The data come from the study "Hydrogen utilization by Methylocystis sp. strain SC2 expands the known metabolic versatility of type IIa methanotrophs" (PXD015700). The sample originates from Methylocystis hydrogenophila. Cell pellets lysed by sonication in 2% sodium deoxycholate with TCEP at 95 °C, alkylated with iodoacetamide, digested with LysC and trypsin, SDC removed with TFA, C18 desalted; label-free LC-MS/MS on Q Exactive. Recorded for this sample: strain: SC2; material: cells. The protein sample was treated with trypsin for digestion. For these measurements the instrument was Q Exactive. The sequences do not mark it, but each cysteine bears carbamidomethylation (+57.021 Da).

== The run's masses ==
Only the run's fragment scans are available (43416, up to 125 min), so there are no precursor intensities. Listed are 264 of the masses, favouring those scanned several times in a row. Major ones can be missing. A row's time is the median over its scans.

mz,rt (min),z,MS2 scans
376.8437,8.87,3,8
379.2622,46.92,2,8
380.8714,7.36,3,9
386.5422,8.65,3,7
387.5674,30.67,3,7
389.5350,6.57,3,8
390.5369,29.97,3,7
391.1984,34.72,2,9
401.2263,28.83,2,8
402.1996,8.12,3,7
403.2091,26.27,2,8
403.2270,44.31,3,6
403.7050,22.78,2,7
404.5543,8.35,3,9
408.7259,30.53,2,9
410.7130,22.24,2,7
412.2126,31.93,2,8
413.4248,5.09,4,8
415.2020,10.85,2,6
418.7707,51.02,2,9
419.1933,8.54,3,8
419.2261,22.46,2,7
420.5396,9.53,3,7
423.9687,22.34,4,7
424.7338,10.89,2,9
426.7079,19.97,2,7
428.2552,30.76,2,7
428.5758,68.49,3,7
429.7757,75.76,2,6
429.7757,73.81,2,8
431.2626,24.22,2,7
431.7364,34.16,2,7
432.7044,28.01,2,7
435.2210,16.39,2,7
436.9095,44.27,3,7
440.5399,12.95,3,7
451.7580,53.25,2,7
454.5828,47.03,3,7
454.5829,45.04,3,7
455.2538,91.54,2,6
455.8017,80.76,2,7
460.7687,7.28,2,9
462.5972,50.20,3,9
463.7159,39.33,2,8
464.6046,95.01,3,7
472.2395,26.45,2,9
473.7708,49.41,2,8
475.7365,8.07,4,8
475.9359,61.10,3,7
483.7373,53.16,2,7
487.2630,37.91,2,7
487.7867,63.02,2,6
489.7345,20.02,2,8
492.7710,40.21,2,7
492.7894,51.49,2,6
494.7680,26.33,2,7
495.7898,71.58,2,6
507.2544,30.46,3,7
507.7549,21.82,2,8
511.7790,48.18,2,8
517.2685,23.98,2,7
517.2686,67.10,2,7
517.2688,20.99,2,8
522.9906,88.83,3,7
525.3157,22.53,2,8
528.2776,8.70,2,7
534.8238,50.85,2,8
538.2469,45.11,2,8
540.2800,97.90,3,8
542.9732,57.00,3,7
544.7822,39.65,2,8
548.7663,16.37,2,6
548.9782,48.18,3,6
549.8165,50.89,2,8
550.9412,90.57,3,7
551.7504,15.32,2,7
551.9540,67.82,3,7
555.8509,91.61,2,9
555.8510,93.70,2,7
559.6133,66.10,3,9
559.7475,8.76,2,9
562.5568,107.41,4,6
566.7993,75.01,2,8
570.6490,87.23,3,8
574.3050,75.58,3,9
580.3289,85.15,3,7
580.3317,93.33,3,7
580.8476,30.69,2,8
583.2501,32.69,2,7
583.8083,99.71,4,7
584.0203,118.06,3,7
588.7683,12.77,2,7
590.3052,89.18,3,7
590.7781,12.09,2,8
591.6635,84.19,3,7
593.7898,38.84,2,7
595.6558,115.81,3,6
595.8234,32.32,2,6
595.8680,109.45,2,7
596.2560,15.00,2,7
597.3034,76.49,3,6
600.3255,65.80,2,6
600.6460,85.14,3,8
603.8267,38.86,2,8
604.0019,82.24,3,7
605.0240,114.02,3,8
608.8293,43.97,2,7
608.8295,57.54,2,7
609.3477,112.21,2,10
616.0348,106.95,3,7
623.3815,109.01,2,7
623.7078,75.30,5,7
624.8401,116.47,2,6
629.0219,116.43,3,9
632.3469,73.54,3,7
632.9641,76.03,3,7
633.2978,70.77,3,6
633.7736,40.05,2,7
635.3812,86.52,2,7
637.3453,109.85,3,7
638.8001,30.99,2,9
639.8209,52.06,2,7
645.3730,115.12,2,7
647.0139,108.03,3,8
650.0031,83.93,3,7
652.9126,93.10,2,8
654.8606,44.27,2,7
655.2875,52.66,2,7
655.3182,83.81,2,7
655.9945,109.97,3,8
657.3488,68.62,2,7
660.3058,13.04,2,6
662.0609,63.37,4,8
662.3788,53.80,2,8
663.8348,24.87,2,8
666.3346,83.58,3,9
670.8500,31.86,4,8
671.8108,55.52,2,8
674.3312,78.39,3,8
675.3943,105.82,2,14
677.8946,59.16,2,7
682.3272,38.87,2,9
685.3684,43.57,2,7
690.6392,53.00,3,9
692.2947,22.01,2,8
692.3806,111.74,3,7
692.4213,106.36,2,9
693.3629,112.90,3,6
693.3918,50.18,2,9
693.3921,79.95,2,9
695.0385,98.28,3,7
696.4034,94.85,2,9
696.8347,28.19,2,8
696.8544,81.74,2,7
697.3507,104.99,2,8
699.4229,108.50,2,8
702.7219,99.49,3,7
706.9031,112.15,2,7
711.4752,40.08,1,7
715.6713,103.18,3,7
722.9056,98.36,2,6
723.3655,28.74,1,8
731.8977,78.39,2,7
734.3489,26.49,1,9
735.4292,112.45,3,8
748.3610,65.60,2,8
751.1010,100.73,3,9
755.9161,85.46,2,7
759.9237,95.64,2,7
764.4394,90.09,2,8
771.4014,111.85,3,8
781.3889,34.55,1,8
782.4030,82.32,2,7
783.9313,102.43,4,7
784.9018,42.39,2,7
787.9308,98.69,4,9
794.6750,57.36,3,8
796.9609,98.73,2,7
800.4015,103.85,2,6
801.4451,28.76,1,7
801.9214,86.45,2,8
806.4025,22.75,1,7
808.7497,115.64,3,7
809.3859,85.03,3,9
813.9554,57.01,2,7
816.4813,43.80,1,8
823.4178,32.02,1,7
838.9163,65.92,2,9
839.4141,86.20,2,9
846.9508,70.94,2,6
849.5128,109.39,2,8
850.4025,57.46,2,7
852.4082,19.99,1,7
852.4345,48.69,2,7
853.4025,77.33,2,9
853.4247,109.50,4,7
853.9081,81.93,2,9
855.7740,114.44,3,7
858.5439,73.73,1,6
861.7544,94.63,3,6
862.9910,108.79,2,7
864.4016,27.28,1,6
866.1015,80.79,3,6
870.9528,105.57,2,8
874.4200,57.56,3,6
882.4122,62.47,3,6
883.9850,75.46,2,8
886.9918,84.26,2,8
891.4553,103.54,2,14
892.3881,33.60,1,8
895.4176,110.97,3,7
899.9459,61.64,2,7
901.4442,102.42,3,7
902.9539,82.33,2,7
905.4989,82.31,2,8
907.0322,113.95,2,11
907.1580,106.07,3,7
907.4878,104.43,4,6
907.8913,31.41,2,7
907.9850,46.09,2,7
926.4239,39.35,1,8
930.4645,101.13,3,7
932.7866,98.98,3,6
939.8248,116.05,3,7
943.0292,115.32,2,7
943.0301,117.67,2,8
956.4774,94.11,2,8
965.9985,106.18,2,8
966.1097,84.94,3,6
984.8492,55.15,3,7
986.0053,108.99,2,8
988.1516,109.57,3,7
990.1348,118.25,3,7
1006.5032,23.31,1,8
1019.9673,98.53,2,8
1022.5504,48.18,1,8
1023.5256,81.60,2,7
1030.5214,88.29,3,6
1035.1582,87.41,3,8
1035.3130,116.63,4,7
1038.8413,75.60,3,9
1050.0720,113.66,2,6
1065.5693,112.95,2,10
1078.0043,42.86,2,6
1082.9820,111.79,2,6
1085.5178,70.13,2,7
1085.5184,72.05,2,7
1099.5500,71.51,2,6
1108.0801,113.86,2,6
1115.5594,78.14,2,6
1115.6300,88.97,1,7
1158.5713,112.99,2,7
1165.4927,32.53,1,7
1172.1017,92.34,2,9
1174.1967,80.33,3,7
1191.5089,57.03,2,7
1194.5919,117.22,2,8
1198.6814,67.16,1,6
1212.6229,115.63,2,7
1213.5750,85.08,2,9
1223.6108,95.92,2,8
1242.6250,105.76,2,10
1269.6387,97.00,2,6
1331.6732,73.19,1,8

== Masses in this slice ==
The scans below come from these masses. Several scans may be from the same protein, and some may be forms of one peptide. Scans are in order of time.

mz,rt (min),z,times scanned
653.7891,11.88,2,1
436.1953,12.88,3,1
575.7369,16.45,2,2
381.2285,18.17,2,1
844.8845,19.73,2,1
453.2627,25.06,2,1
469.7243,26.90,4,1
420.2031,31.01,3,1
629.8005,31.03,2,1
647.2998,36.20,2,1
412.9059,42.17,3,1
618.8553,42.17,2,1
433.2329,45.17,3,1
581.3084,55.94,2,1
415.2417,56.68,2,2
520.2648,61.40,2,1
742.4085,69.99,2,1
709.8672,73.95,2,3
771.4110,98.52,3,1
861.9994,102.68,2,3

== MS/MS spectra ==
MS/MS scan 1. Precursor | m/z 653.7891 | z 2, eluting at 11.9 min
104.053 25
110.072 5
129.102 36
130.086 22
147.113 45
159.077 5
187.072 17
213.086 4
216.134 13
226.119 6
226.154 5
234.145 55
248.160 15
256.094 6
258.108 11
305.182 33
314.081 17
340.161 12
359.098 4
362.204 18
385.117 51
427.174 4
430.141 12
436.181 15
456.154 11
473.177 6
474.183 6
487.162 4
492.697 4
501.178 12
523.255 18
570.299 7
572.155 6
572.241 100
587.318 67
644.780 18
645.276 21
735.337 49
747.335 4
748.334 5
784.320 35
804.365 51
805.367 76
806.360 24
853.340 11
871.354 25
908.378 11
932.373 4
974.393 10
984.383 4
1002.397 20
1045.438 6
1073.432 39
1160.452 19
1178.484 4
Peptide call: RDANDPDSMASK
Posterior probability: 0.99
Peak labels: 104.053 is imm. M, 129.102 is y1-H2O, 130.086 is y1-NH3, 147.113 is y1, 159.077 is internal AS, 187.072 is internal DA, 213.086 is internal DP, 216.134 is y2-H2O, 234.145 is y2, 305.182 is y3, 427.174 is b8-H2O^2, 436.181 is b8^2, 492.697 is b9-H2O^2, 523.255 is y5, 572.241 is b5, 644.780 is precursor-H2O^2, 645.276 is precursor-NH3^2, 735.337 is y7, 784.320 is b7, 853.340 is b8-H2O, 871.354 is b8, 974.393 is a9, 984.383 is b9-H2O, 1002.397 is b9, 1045.438 is a10, 1073.432 is b10

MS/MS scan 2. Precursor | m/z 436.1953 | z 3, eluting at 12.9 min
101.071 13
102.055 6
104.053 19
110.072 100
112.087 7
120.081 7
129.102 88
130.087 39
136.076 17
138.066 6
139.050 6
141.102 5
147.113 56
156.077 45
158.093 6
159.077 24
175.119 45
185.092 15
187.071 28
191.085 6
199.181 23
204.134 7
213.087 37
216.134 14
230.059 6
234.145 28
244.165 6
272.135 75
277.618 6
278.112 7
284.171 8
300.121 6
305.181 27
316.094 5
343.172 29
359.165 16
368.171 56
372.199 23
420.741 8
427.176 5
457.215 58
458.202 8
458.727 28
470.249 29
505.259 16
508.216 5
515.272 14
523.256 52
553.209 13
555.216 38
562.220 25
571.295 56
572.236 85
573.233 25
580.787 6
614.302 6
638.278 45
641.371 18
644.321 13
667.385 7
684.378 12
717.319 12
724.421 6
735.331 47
Same neutral mass as scan 1, at another charge. The peaks in common include scan 1's b5, y1, y2, y3, y5 and y7.
Peptide call: RDANDPDSMASK
Posterior probability: 0.99
Peak labels: 104.053 is imm. M, 112.087 is imm. R-NH3, 129.102 is y1-H2O, 130.087 is y1-NH3, 147.113 is y1, 159.077 is internal AS, 185.092 is internal DP-CO, 187.071 is internal DA, 213.087 is internal DP, 216.134 is y2-H2O, 234.145 is y2, 272.135 is b2, 277.618 is b5-H2O^2, 278.112 is b5-NH3^2, 300.121 is internal PDS, 305.181 is y3, 343.172 is b3, 359.165 is y7-H2O^2, 368.171 is y7^2, 427.176 is b8-H2O^2, 457.215 is b4, 523.256 is y5, 555.216 is b5-NH3, 572.236 is b5, 638.278 is y6, 717.319 is y7-H2O, 735.331 is y7

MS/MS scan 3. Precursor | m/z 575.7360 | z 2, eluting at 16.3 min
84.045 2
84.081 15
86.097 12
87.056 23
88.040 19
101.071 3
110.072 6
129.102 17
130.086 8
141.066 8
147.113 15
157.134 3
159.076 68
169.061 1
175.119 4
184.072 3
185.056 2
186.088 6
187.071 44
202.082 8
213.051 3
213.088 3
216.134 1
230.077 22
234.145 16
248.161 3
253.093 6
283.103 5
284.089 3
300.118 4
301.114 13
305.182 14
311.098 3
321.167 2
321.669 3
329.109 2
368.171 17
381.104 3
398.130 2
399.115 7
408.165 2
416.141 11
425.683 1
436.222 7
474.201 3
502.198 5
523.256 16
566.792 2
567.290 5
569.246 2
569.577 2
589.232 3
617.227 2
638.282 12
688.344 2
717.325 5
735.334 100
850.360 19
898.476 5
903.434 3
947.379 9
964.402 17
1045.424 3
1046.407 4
Relative to scan 1, this peptide measures about 156.11 Da lighter. Recurring here: that scan's y1, y2, y3, y5 and y7. Moved by the same mass: scan 1's b5 to 416.141 (b4 here).
Peptide call: DANDPDSMASK
Posterior probability: 0.99
Peak labels: 84.081 is imm. K-NH3, 87.056 is imm. N, 88.040 is a1, 129.102 is y1-H2O, 130.086 is y1-NH3, 147.113 is y1, 159.076 is a2, 169.061 is b2-H2O, 186.088 is internal AN, 187.071 is b2, 202.082 is internal ND-CO, 213.088 is internal DP, 216.134 is y2-H2O, 230.077 is internal ND, 234.145 is y2, 283.103 is b3-H2O, 284.089 is b3-NH3, 300.118 is internal PDS, 301.114 is b3, 305.182 is y3, 368.171 is y7^2, 398.130 is b4-H2O, 399.115 is b4-NH3, 416.141 is b4, 425.683 is y8^2, 436.222 is y4, 502.198 is internal PDSMA, 523.256 is y5, 589.232 is internal PDSMAS, 638.282 is y6, 717.325 is y7-H2O, 735.334 is y7, 850.360 is y8, 947.379 is y9-NH3, 964.402 is y9

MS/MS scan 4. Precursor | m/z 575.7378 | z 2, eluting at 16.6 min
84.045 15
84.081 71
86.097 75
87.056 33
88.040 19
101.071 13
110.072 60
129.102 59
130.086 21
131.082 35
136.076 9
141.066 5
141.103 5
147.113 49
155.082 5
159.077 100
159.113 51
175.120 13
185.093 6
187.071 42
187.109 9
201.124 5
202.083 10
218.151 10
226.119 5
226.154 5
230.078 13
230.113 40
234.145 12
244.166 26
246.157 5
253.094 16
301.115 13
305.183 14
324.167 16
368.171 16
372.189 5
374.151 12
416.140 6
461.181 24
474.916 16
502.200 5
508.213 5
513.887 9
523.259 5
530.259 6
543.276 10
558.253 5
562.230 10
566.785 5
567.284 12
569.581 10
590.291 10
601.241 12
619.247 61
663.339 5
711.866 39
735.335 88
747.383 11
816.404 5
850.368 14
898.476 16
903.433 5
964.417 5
The same precursor as scan 3 and at about the same time. Recurring here: scan 3's b4, y1, y2, y3, y5, y7, y7^2 and y8.
Peptide call: DANDPDSMASK
Posterior probability: 0.99
Peak labels: 84.081 is imm. K-NH3, 87.056 is imm. N, 88.040 is a1, 129.102 is y1-H2O, 130.086 is y1-NH3, 147.113 is y1, 159.077 is a2, 187.071 is b2, 234.145 is y2, 301.115 is b3, 305.183 is y3, 368.171 is y7^2, 416.140 is b4, 502.200 is internal PDSMA, 523.259 is y5, 735.335 is y7, 850.368 is y8

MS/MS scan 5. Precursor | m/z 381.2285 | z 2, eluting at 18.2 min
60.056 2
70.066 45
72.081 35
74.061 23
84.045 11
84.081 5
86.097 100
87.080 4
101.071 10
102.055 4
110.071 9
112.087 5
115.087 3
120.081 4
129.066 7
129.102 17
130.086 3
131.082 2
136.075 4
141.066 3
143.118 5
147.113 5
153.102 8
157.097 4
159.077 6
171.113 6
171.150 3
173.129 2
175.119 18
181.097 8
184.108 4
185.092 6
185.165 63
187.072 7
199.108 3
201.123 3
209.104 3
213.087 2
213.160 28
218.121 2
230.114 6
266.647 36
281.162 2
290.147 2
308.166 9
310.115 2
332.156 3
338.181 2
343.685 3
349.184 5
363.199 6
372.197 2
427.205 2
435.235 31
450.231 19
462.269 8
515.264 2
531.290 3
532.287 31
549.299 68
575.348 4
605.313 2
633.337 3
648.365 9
Peptide call: IVVTSSR
Posterior probability: 0.95
Peak labels: 72.081 is imm. V, 74.061 is imm. T, 86.097 is imm. L/I, 112.087 is imm. R-NH3, 173.129 is internal VT-CO, 175.119 is y1, 185.165 is a2, 201.123 is internal VT, 213.160 is b2, 332.156 is y3-NH3, 349.184 is y3, 450.231 is y4, 531.290 is y5-H2O, 549.299 is y5, 648.365 is y6

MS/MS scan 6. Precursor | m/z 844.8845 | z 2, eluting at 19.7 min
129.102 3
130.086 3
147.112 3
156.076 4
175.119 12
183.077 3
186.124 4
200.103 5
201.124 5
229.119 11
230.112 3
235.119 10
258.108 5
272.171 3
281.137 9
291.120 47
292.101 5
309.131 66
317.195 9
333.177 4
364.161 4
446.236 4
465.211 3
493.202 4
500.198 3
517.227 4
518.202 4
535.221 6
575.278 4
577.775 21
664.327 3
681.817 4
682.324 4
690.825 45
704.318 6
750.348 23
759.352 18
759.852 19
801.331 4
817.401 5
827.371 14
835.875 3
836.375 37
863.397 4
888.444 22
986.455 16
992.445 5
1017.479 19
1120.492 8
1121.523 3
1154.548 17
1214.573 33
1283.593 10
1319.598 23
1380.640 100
Peptide call: no confident match

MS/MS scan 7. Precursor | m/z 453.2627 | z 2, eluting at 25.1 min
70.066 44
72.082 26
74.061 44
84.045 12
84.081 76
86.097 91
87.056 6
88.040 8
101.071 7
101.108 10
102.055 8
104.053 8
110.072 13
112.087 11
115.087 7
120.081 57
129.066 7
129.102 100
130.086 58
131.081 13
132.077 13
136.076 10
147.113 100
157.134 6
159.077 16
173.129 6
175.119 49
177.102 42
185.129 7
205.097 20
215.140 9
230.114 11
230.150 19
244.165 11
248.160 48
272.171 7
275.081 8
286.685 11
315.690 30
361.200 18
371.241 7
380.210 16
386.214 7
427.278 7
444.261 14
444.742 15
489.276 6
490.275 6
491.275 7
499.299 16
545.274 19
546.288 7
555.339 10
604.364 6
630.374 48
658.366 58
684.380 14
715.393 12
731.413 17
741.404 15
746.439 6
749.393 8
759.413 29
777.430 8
Peptide call: FGRPSITK
Posterior probability: 0.80
Peak labels: 70.066 is imm. P, 74.061 is imm. T, 84.081 is imm. K-NH3, 86.097 is imm. L/I, 101.108 is imm. K, 112.087 is imm. R-NH3, 120.081 is imm. F, 129.102 is y1-H2O, 130.086 is y1-NH3, 147.113 is y1, 177.102 is a2, 205.097 is b2, 215.140 is internal IT, 230.150 is y2-H2O, 248.160 is y2, 361.200 is b3, 380.210 is b7^2, 444.261 is precursor-H2O^2, 630.374 is a6, 658.366 is b6, 741.404 is b7-H2O, 759.413 is b7

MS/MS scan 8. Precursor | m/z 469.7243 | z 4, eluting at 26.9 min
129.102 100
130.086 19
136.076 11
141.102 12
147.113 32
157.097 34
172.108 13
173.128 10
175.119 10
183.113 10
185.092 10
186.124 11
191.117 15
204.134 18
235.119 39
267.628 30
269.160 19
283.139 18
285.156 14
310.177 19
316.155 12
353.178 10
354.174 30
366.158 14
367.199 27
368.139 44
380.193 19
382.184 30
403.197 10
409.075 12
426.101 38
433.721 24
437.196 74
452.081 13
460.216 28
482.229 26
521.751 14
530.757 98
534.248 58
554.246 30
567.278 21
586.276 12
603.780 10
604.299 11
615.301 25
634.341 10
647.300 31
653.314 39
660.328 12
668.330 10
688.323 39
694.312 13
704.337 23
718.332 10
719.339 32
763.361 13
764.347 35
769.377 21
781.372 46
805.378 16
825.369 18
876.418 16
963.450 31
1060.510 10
Peptide call: not identified

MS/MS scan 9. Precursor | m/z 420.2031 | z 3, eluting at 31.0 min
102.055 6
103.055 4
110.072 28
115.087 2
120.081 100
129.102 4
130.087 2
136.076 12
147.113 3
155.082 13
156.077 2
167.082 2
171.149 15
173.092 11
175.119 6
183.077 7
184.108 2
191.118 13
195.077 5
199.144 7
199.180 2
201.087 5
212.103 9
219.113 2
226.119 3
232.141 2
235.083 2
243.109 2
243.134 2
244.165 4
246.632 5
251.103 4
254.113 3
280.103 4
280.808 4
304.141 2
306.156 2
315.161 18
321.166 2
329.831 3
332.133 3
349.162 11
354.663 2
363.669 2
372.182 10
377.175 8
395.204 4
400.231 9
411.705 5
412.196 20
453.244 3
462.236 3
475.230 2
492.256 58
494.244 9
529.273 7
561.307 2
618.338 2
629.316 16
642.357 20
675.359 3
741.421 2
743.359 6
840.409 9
Peptide call: EAAFPNHPYGR
Posterior probability: 0.99
Peak labels: 102.055 is a1, 110.072 is imm. H, 120.081 is imm. F, 136.076 is imm. Y, 173.092 is a2, 175.119 is y1, 183.077 is b2-H2O, 184.108 is internal PN-CO, 191.118 is internal AF-CO, 201.087 is b2, 212.103 is internal PN, 219.113 is internal AF, 232.141 is y2, 246.632 is y4^2, 254.113 is b3-H2O, 315.161 is y5^2, 329.831 is y8^3, 349.162 is internal PNH, 363.669 is y6-NH3^2, 372.182 is y6^2, 395.204 is y3, 412.196 is y7-NH3^2, 475.230 is y4-NH3, 492.256 is y4, 494.244 is y8^2, 629.316 is y5, 743.359 is y6, 840.409 is y7

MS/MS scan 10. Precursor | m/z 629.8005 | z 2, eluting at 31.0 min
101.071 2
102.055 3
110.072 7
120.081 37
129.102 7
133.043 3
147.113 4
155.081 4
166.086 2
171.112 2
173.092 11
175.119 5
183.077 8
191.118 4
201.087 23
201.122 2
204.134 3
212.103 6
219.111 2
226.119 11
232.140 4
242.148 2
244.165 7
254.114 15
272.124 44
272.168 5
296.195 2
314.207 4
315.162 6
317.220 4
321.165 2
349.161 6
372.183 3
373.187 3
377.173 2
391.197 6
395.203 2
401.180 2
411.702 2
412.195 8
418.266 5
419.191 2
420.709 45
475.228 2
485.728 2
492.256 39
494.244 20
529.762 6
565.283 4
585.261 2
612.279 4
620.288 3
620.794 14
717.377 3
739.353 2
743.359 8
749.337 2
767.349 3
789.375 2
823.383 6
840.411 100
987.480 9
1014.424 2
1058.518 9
The same neutral mass as scan 9, in a different charge state and at about the same time. Shared peaks include scan 9's y2, y3, y4, y5^2, y6, y6^2, y7 and y8^2.
Peptide call: EAAFPNHPYGR
Posterior probability: 0.99
Peak labels: 102.055 is a1, 110.072 is imm. H, 120.081 is imm. F, 173.092 is a2, 175.119 is y1, 183.077 is b2-H2O, 191.118 is internal AF-CO, 201.087 is b2, 212.103 is internal PN, 219.111 is internal AF, 232.140 is y2, 254.114 is b3-H2O, 272.124 is b3, 315.162 is y5^2, 349.161 is internal PNH, 372.183 is y6^2, 391.197 is a4, 395.203 is y3, 401.180 is b4-H2O, 412.195 is y7-NH3^2, 419.191 is b4, 420.709 is y7^2, 475.228 is y4-NH3, 485.728 is y8-NH3^2, 492.256 is y4, 494.244 is y8^2, 529.762 is y9^2, 565.283 is y10^2, 612.279 is b6-H2O, 620.794 is precursor-H2O^2, 739.353 is a7, 743.359 is y6, 749.337 is b7-H2O, 767.349 is b7, 823.383 is y7-NH3, 840.411 is y7, 987.480 is y8, 1058.518 is y9

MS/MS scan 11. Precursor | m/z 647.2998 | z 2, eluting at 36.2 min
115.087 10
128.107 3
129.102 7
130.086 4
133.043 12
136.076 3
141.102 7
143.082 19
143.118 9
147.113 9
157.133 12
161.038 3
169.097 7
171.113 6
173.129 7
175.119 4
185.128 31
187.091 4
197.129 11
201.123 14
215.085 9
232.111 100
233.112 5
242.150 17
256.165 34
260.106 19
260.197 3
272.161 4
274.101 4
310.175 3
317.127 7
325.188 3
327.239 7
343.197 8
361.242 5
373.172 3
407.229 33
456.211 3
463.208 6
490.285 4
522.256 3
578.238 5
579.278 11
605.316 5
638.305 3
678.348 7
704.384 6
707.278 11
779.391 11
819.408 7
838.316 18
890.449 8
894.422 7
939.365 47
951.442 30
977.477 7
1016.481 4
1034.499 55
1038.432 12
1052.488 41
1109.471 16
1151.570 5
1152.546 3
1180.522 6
Peptide call: IAAVTMEDCQR
Posterior probability: 0.99
Peak labels: 133.043 is imm. C(cam), 157.133 is a2, 175.119 is y1, 185.128 is b2, 242.150 is internal AAV, 256.165 is b3, 272.161 is internal AVT, 343.197 is internal AAVT, 463.208 is y3, 578.238 is y4, 707.278 is y5, 838.316 is y6, 939.365 is y7, 1038.432 is y8, 1109.471 is y9

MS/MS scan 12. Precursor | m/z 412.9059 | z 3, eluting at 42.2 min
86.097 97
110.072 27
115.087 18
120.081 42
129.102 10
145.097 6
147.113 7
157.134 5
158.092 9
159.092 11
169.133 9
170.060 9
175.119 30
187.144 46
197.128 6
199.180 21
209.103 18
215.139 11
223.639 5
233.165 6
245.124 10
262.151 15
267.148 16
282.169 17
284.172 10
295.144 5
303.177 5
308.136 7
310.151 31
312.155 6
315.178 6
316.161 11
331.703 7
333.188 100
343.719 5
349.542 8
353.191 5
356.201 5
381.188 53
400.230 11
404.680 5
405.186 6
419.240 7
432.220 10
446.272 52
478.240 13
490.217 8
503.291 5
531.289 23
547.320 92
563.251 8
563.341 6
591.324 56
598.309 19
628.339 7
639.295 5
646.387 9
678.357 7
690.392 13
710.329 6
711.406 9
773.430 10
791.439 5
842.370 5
Peptide call: TAHAPIVTIASR
Posterior probability: 0.99
Peak labels: 86.097 is imm. L/I, 110.072 is imm. H, 145.097 is a2, 158.092 is y1-NH3, 175.119 is y1, 187.144 is internal TI-CO, 197.128 is internal TI-H2O, 209.103 is internal AH, 215.139 is internal TI, 223.639 is y4^2, 245.124 is y2-NH3, 262.151 is y2, 310.151 is b3, 315.178 is y3-H2O, 316.161 is y3-NH3, 333.188 is y3, 353.191 is a4, 381.188 is b4, 419.240 is internal HAPI, 446.272 is y4, 478.240 is b5, 547.320 is y5, 591.324 is b6, 646.387 is y6, 690.392 is b7, 773.430 is b8-H2O, 791.439 is b8

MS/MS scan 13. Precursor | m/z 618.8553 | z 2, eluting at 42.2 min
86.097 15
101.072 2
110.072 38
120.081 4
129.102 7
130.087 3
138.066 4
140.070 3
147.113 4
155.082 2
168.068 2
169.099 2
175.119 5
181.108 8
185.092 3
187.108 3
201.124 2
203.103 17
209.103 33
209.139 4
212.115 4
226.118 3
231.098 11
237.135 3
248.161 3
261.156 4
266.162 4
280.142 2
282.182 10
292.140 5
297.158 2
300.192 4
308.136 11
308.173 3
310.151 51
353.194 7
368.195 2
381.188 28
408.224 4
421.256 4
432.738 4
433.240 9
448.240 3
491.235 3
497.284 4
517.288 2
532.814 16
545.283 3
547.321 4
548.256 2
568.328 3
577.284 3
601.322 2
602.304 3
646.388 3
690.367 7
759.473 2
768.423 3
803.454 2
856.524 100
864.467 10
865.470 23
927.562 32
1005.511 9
The same neutral mass as scan 12, in a different charge state and at about the same time. Shared peaks include that scan's b3, b4, y1, y5 and y6.
Peptide call: TAHAPIVTIASR
Posterior probability: 0.99
Peak labels: 86.097 is imm. L/I, 110.072 is imm. H, 155.082 is b2-H2O, 169.099 is internal AP, 175.119 is y1, 181.108 is internal AH-CO, 201.124 is internal VT, 209.103 is internal AH, 280.142 is internal AHA, 282.182 is internal API, 292.140 is b3-H2O, 310.151 is b3, 353.194 is a4, 381.188 is b4, 532.814 is y10^2, 547.321 is y5, 568.328 is y11^2, 646.388 is y6, 759.473 is y7, 856.524 is y8, 927.562 is y9

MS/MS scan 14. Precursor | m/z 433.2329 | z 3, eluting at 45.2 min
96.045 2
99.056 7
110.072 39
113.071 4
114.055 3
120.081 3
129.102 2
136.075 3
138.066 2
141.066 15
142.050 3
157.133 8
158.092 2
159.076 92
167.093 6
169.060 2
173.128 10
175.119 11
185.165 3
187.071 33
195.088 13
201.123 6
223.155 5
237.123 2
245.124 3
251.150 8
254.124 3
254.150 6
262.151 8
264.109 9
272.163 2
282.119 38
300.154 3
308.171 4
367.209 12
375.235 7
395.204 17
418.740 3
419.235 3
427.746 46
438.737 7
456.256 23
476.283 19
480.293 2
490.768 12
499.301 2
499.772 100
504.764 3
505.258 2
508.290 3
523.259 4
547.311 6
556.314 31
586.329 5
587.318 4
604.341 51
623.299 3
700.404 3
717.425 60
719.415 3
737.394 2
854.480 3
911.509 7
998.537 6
Peptide call: DAISGHLQTLSR
Posterior probability: 0.99
Peak labels: 110.072 is imm. H, 158.092 is y1-NH3, 159.076 is a2, 167.093 is internal GH-CO, 169.060 is b2-H2O, 173.128 is internal IS-CO, 175.119 is y1, 187.071 is b2, 195.088 is internal GH, 201.123 is internal IS, 223.155 is internal HL-CO, 245.124 is y2-NH3, 251.150 is internal HL, 262.151 is y2, 264.109 is internal SGH-H2O, 272.163 is a3, 282.119 is internal SGH, 300.154 is b3, 308.171 is internal GHL, 375.235 is y3, 395.204 is internal ISGH, 418.740 is y7-H2O^2, 419.235 is y7-NH3^2, 427.746 is y7^2, 456.256 is y8^2, 476.283 is y4, 490.768 is y9-H2O^2, 499.772 is y9^2, 547.311 is y10-H2O^2, 556.314 is y10^2, 586.329 is y5-H2O, 587.318 is y5-NH3, 604.341 is y5, 700.404 is y6-NH3, 717.425 is y6, 854.480 is y7, 911.509 is y8, 998.537 is y9

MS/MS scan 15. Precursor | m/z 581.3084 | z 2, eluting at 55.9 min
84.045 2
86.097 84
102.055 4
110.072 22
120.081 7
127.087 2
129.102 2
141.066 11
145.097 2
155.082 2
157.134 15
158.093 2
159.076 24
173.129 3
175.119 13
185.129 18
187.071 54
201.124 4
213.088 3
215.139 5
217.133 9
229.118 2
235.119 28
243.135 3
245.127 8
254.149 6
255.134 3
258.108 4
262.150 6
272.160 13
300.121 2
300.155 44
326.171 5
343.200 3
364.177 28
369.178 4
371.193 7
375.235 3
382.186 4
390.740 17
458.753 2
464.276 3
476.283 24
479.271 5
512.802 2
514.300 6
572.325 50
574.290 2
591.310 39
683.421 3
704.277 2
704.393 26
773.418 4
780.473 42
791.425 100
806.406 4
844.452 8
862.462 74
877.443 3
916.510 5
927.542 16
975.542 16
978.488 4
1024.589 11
Peptide call: unidentified

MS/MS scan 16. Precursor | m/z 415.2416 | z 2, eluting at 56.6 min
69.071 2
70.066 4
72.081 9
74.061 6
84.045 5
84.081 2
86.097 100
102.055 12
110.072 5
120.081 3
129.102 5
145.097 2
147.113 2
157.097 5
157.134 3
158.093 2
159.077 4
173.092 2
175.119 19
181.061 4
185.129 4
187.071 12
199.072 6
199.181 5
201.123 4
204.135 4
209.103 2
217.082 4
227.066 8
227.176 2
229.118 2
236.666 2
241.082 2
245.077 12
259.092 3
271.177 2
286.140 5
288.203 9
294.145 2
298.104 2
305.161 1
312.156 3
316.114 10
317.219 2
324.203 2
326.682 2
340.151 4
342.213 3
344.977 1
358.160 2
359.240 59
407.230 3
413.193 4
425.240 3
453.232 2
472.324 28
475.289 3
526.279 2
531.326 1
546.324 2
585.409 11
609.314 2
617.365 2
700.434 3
Peptide call: EDLIALR
Posterior probability: 0.99
Peak labels: 84.045 is imm. E-H2O, 86.097 is imm. L/I, 102.055 is a1, 157.134 is internal IA-CO, 158.093 is y1-NH3, 175.119 is y1, 185.129 is internal IA, 199.181 is internal LI-CO, 201.123 is internal DL-CO, 217.082 is a2, 227.066 is b2-H2O, 227.176 is internal LI, 229.118 is internal DL, 236.666 is y4^2, 245.077 is b2, 271.177 is y2-NH3, 288.203 is y2, 340.151 is b3-H2O, 342.213 is y3-NH3, 358.160 is b3, 359.240 is y3, 453.232 is b4-H2O, 472.324 is y4, 585.409 is y5, 700.434 is y6
Probably mixed in: HAGFLTAASALGK (3+, m/z 415.23): 147.113 is y1, 204.135 is y2, 209.103 is b2, 317.219 is y3, 413.193 is b4, 475.289 is y5, 526.279 is b5, 546.324 is y6, 617.365 is y7

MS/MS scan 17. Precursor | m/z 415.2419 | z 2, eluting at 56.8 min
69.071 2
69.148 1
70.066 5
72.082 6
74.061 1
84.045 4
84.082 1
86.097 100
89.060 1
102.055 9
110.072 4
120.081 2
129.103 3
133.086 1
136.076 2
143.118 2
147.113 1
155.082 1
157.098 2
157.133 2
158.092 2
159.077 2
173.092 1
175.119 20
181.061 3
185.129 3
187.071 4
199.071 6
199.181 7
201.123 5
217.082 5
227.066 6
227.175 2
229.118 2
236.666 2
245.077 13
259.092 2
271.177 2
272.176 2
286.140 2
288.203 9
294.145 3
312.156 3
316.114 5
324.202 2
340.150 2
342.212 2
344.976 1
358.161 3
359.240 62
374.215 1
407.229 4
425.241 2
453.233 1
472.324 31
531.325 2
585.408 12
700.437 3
The same precursor as scan 16 and at about the same time. Recurring here: that scan's b3, y1, y2, y3, y4, y4^2, y5 and y6.
Peptide call: EDLIALR
Posterior probability: 0.99
Peak labels: 84.045 is imm. E-H2O, 86.097 is imm. L/I, 102.055 is a1, 157.133 is internal IA-CO, 158.092 is y1-NH3, 175.119 is y1, 185.129 is internal IA, 199.181 is internal LI-CO, 201.123 is internal DL-CO, 217.082 is a2, 227.066 is b2-H2O, 227.175 is internal LI, 229.118 is internal DL, 236.666 is y4^2, 245.077 is b2, 271.177 is y2-NH3, 288.203 is y2, 340.150 is b3-H2O, 342.212 is y3-NH3, 358.161 is b3, 359.240 is y3, 453.233 is b4-H2O, 472.324 is y4, 585.408 is y5, 700.437 is y6

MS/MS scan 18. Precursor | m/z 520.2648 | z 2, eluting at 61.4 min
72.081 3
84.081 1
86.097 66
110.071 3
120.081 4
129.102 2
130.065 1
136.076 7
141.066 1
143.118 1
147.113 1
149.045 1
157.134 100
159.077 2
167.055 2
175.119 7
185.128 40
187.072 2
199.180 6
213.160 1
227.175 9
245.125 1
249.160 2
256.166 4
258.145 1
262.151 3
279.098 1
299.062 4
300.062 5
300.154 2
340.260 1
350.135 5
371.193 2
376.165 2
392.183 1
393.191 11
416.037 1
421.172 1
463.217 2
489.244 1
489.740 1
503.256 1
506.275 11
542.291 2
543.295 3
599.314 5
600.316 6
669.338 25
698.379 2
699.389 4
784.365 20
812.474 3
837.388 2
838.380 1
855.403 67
Peptide call: LADFSLMSR
Posterior probability: 0.99
Peak labels: 86.097 is imm. L/I, 120.081 is imm. F, 157.134 is a2, 159.077 is internal AD-CO, 175.119 is y1, 185.128 is b2, 187.072 is internal AD, 245.125 is y2-NH3, 262.151 is y2, 300.154 is b3, 350.135 is internal DFS, 376.165 is y3-NH3, 393.191 is y3, 421.172 is internal ADFS, 463.217 is internal DFSL, 489.244 is y4-NH3, 506.275 is y4, 837.388 is y7-H2O, 838.380 is y7-NH3, 855.403 is y7

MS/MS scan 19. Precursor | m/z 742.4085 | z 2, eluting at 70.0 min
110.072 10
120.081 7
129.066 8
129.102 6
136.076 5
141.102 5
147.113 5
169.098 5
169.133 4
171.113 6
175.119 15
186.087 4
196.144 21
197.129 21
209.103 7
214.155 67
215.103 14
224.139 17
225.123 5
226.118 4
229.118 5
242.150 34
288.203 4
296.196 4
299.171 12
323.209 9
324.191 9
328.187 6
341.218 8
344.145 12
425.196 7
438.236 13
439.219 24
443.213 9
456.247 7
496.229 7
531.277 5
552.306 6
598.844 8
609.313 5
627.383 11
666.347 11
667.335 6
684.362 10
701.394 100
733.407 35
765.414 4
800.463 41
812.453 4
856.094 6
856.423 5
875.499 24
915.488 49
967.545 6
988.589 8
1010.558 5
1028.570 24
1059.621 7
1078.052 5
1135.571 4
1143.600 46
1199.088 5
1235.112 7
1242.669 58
Peptide call: QIVDLDVPQSTIR
Posterior probability: 0.99
Peak labels: 169.133 is internal VP-CO, 175.119 is y1, 197.129 is internal VP, 214.155 is a2, 215.103 is internal VD, 224.139 is b2-H2O, 225.123 is b2-NH3, 226.118 is internal PQ, 229.118 is internal DL, 242.150 is b2, 288.203 is y2, 323.209 is b3-H2O, 324.191 is b3-NH3, 328.187 is internal IVD, 341.218 is b3, 344.145 is internal DLD, 438.236 is b4-H2O, 439.219 is b4-NH3, 443.213 is internal VDLD, 456.247 is b4, 552.306 is b5-NH3, 666.347 is b6-H2O, 667.335 is b6-NH3, 684.362 is b6, 701.394 is y6, 733.407 is precursor-H2O^2, 765.414 is b7-H2O, 800.463 is y7, 915.488 is y8, 1010.558 is y9-H2O, 1028.570 is y9, 1143.600 is y10, 1242.669 is y11

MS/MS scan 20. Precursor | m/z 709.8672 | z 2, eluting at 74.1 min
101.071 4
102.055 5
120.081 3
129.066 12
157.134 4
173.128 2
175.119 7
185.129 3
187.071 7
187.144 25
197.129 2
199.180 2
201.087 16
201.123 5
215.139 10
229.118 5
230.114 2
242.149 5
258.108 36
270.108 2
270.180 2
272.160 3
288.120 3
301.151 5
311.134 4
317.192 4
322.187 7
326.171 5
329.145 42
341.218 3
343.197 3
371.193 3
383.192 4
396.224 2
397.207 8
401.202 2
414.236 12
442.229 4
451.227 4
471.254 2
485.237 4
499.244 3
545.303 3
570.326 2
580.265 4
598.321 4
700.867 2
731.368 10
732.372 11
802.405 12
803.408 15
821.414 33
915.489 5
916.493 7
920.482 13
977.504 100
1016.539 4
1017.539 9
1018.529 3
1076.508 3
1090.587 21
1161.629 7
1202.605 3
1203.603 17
Peptide call: AGEAIGVIQEEFR
Posterior probability: 0.99
Peak labels: 101.071 is a2, 102.055 is imm. E, 120.081 is imm. F, 129.066 is b2, 157.134 is internal AI-CO, 175.119 is y1, 185.129 is internal AI, 187.071 is internal GE, 201.087 is internal EA, 230.114 is a3, 242.149 is internal IQ, 258.108 is b3, 270.180 is internal IGV, 301.151 is a4, 311.134 is b4-H2O, 322.187 is y2, 329.145 is b4, 341.218 is internal VIQ, 371.193 is internal IQE, 414.236 is a5, 442.229 is b5, 451.227 is y3, 570.326 is a7, 598.321 is b7, 700.867 is precursor-H2O^2, 803.408 is y6-H2O, 821.414 is y6, 920.482 is y7, 977.504 is y8, 1090.587 is y9, 1161.629 is y10

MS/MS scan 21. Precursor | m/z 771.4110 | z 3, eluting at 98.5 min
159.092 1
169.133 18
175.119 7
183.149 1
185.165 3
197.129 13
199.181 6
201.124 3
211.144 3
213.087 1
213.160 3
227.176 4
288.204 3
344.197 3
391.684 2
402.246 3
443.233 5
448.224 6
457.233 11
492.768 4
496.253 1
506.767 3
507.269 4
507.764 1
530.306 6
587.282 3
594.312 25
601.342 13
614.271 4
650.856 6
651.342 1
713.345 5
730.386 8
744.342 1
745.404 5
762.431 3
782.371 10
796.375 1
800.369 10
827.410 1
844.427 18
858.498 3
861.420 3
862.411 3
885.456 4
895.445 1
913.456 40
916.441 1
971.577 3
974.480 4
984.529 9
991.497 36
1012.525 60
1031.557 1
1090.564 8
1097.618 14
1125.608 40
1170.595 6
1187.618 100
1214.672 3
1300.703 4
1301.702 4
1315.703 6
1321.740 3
Peptide call: MNRPDVSIVIPVFNEAQNLR
Posterior probability: 0.99
Peak labels: 169.133 is internal PV-CO, 175.119 is y1, 183.149 is internal IP-CO, 185.165 is internal IV-CO, 197.129 is internal PV, 201.124 is internal SI, 211.144 is internal IP, 213.087 is internal PD, 213.160 is internal IV, 288.204 is y2, 344.197 is internal PVF, 391.684 is b7-H2O^2, 402.246 is y3, 448.224 is b8-H2O^2, 457.233 is b8^2, 496.253 is y8^2, 506.767 is b9^2, 507.269 is b9^2+i, 530.306 is y4, 587.282 is internal PVFNE, 594.312 is y10^2, 601.342 is y5, 614.271 is b5, 650.856 is y11^2, 713.345 is b6, 730.386 is y6, 800.369 is b7, 844.427 is y7, 885.456 is a8, 895.445 is b8-H2O, 913.456 is b8, 984.529 is a9, 991.497 is y8, 1012.525 is b9, 1090.564 is y9, 1097.618 is a10, 1125.608 is b10, 1170.595 is y10-NH3, 1187.618 is y10, 1300.703 is y11, 1301.702 is y11+i, 1321.740 is b12

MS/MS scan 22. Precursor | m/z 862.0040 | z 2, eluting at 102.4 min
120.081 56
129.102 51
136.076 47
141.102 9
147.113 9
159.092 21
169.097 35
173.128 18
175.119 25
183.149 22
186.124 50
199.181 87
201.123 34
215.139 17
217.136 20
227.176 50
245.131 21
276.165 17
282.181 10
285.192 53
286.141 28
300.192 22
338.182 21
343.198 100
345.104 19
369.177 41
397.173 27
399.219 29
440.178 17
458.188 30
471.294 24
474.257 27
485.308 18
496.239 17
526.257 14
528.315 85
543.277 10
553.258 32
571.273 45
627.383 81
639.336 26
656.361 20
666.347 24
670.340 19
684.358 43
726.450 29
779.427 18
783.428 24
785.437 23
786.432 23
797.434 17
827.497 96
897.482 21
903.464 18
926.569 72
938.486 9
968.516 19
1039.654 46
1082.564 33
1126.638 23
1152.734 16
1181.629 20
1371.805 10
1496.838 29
Peptide call: LLGDGDLLVTVVGKPAGV
Posterior probability: 0.99
Peak labels: 141.102 is internal PA-CO, 169.097 is internal PA, 173.128 is internal VT-CO, 186.124 is internal GK, 199.181 is a2, 201.123 is internal VT, 227.176 is b2, 282.181 is internal VTV-H2O, 285.192 is internal VGK, 286.141 is internal LGD, 300.192 is internal VTV, 343.198 is y4, 345.104 is internal GDGD, 471.294 is y5, 528.315 is y6, 543.277 is a6, 553.258 is b6-H2O, 571.273 is b6, 627.383 is y7, 656.361 is a7, 666.347 is b7-H2O, 684.358 is b7, 726.450 is y8, 779.427 is b8-H2O, 797.434 is b8, 827.497 is y9, 926.569 is y10, 1039.654 is y11, 1152.734 is y12, 1496.838 is y16

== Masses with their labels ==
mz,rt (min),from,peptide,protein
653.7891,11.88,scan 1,RDANDPDSMASK,Insulinase family protein (A0A3G8M6D6)
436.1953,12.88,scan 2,RDANDPDSMASK,Insulinase family protein (A0A3G8M6D6)
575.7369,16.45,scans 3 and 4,DANDPDSMASK,Insulinase family protein (A0A3G8M6D6)
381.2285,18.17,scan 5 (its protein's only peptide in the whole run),IVVTSSR,DUF3617 family protein (A0A3G8MAT4) (rests on one peptide)
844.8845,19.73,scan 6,no label,-
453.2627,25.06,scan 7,FGRPSITK (uncertain),"Insulinase family protein (A0A3G8M6D6), if the peptide is right"
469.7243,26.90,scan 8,no label,-
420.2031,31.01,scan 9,EAAFPNHPYGR,Insulinase family protein (A0A3G8M6D6)
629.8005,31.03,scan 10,EAAFPNHPYGR,Insulinase family protein (A0A3G8M6D6)
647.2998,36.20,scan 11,IAAVTMEDCQR,Insulinase family protein (A0A3G8M6D6)
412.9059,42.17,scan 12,TAHAPIVTIASR,Insulinase family protein (A0A3G8M6D6)
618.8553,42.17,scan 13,TAHAPIVTIASR,Insulinase family protein (A0A3G8M6D6)
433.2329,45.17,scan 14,DAISGHLQTLSR,Insulinase family protein (A0A3G8M6D6)
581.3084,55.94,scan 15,no label,-
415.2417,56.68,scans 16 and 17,EDLIALR,Insulinase family protein (A0A3G8M6D6)
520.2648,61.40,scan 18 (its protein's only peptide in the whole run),LADFSLMSR,Multidrug transporter (A0A9W6LRN0) (rests on one peptide)
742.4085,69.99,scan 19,QIVDLDVPQSTIR,Insulinase family protein (A0A3G8M6D6)
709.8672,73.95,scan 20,AGEAIGVIQEEFR,Insulinase family protein (A0A3G8M6D6)
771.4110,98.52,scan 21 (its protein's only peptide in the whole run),MNRPDVSIVIPVFNEAQNLR,Glycosyltransferase family 2 protein (A0ABX6EKZ2) (rests on one peptide)
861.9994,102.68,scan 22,LLGDGDLLVTVVGKPAGV,Insulinase family protein (A0A3G8M6D6)

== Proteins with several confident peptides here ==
- Scans 1, 2, 3, 4, 9, 10, 11, 12, 13, 14, 16, 17, 19, 20 and 22: 10 peptides of Insulinase family protein (EHO51_12885, A0A3G8M6D6, Methylocystis rosea). These scans cover residues 2-13, 97-108, 144-155, 159-169, 184-190, 244-256, 326-338, 395-405 and 410-427 of its 427 residues. Scan 7 may belong here too.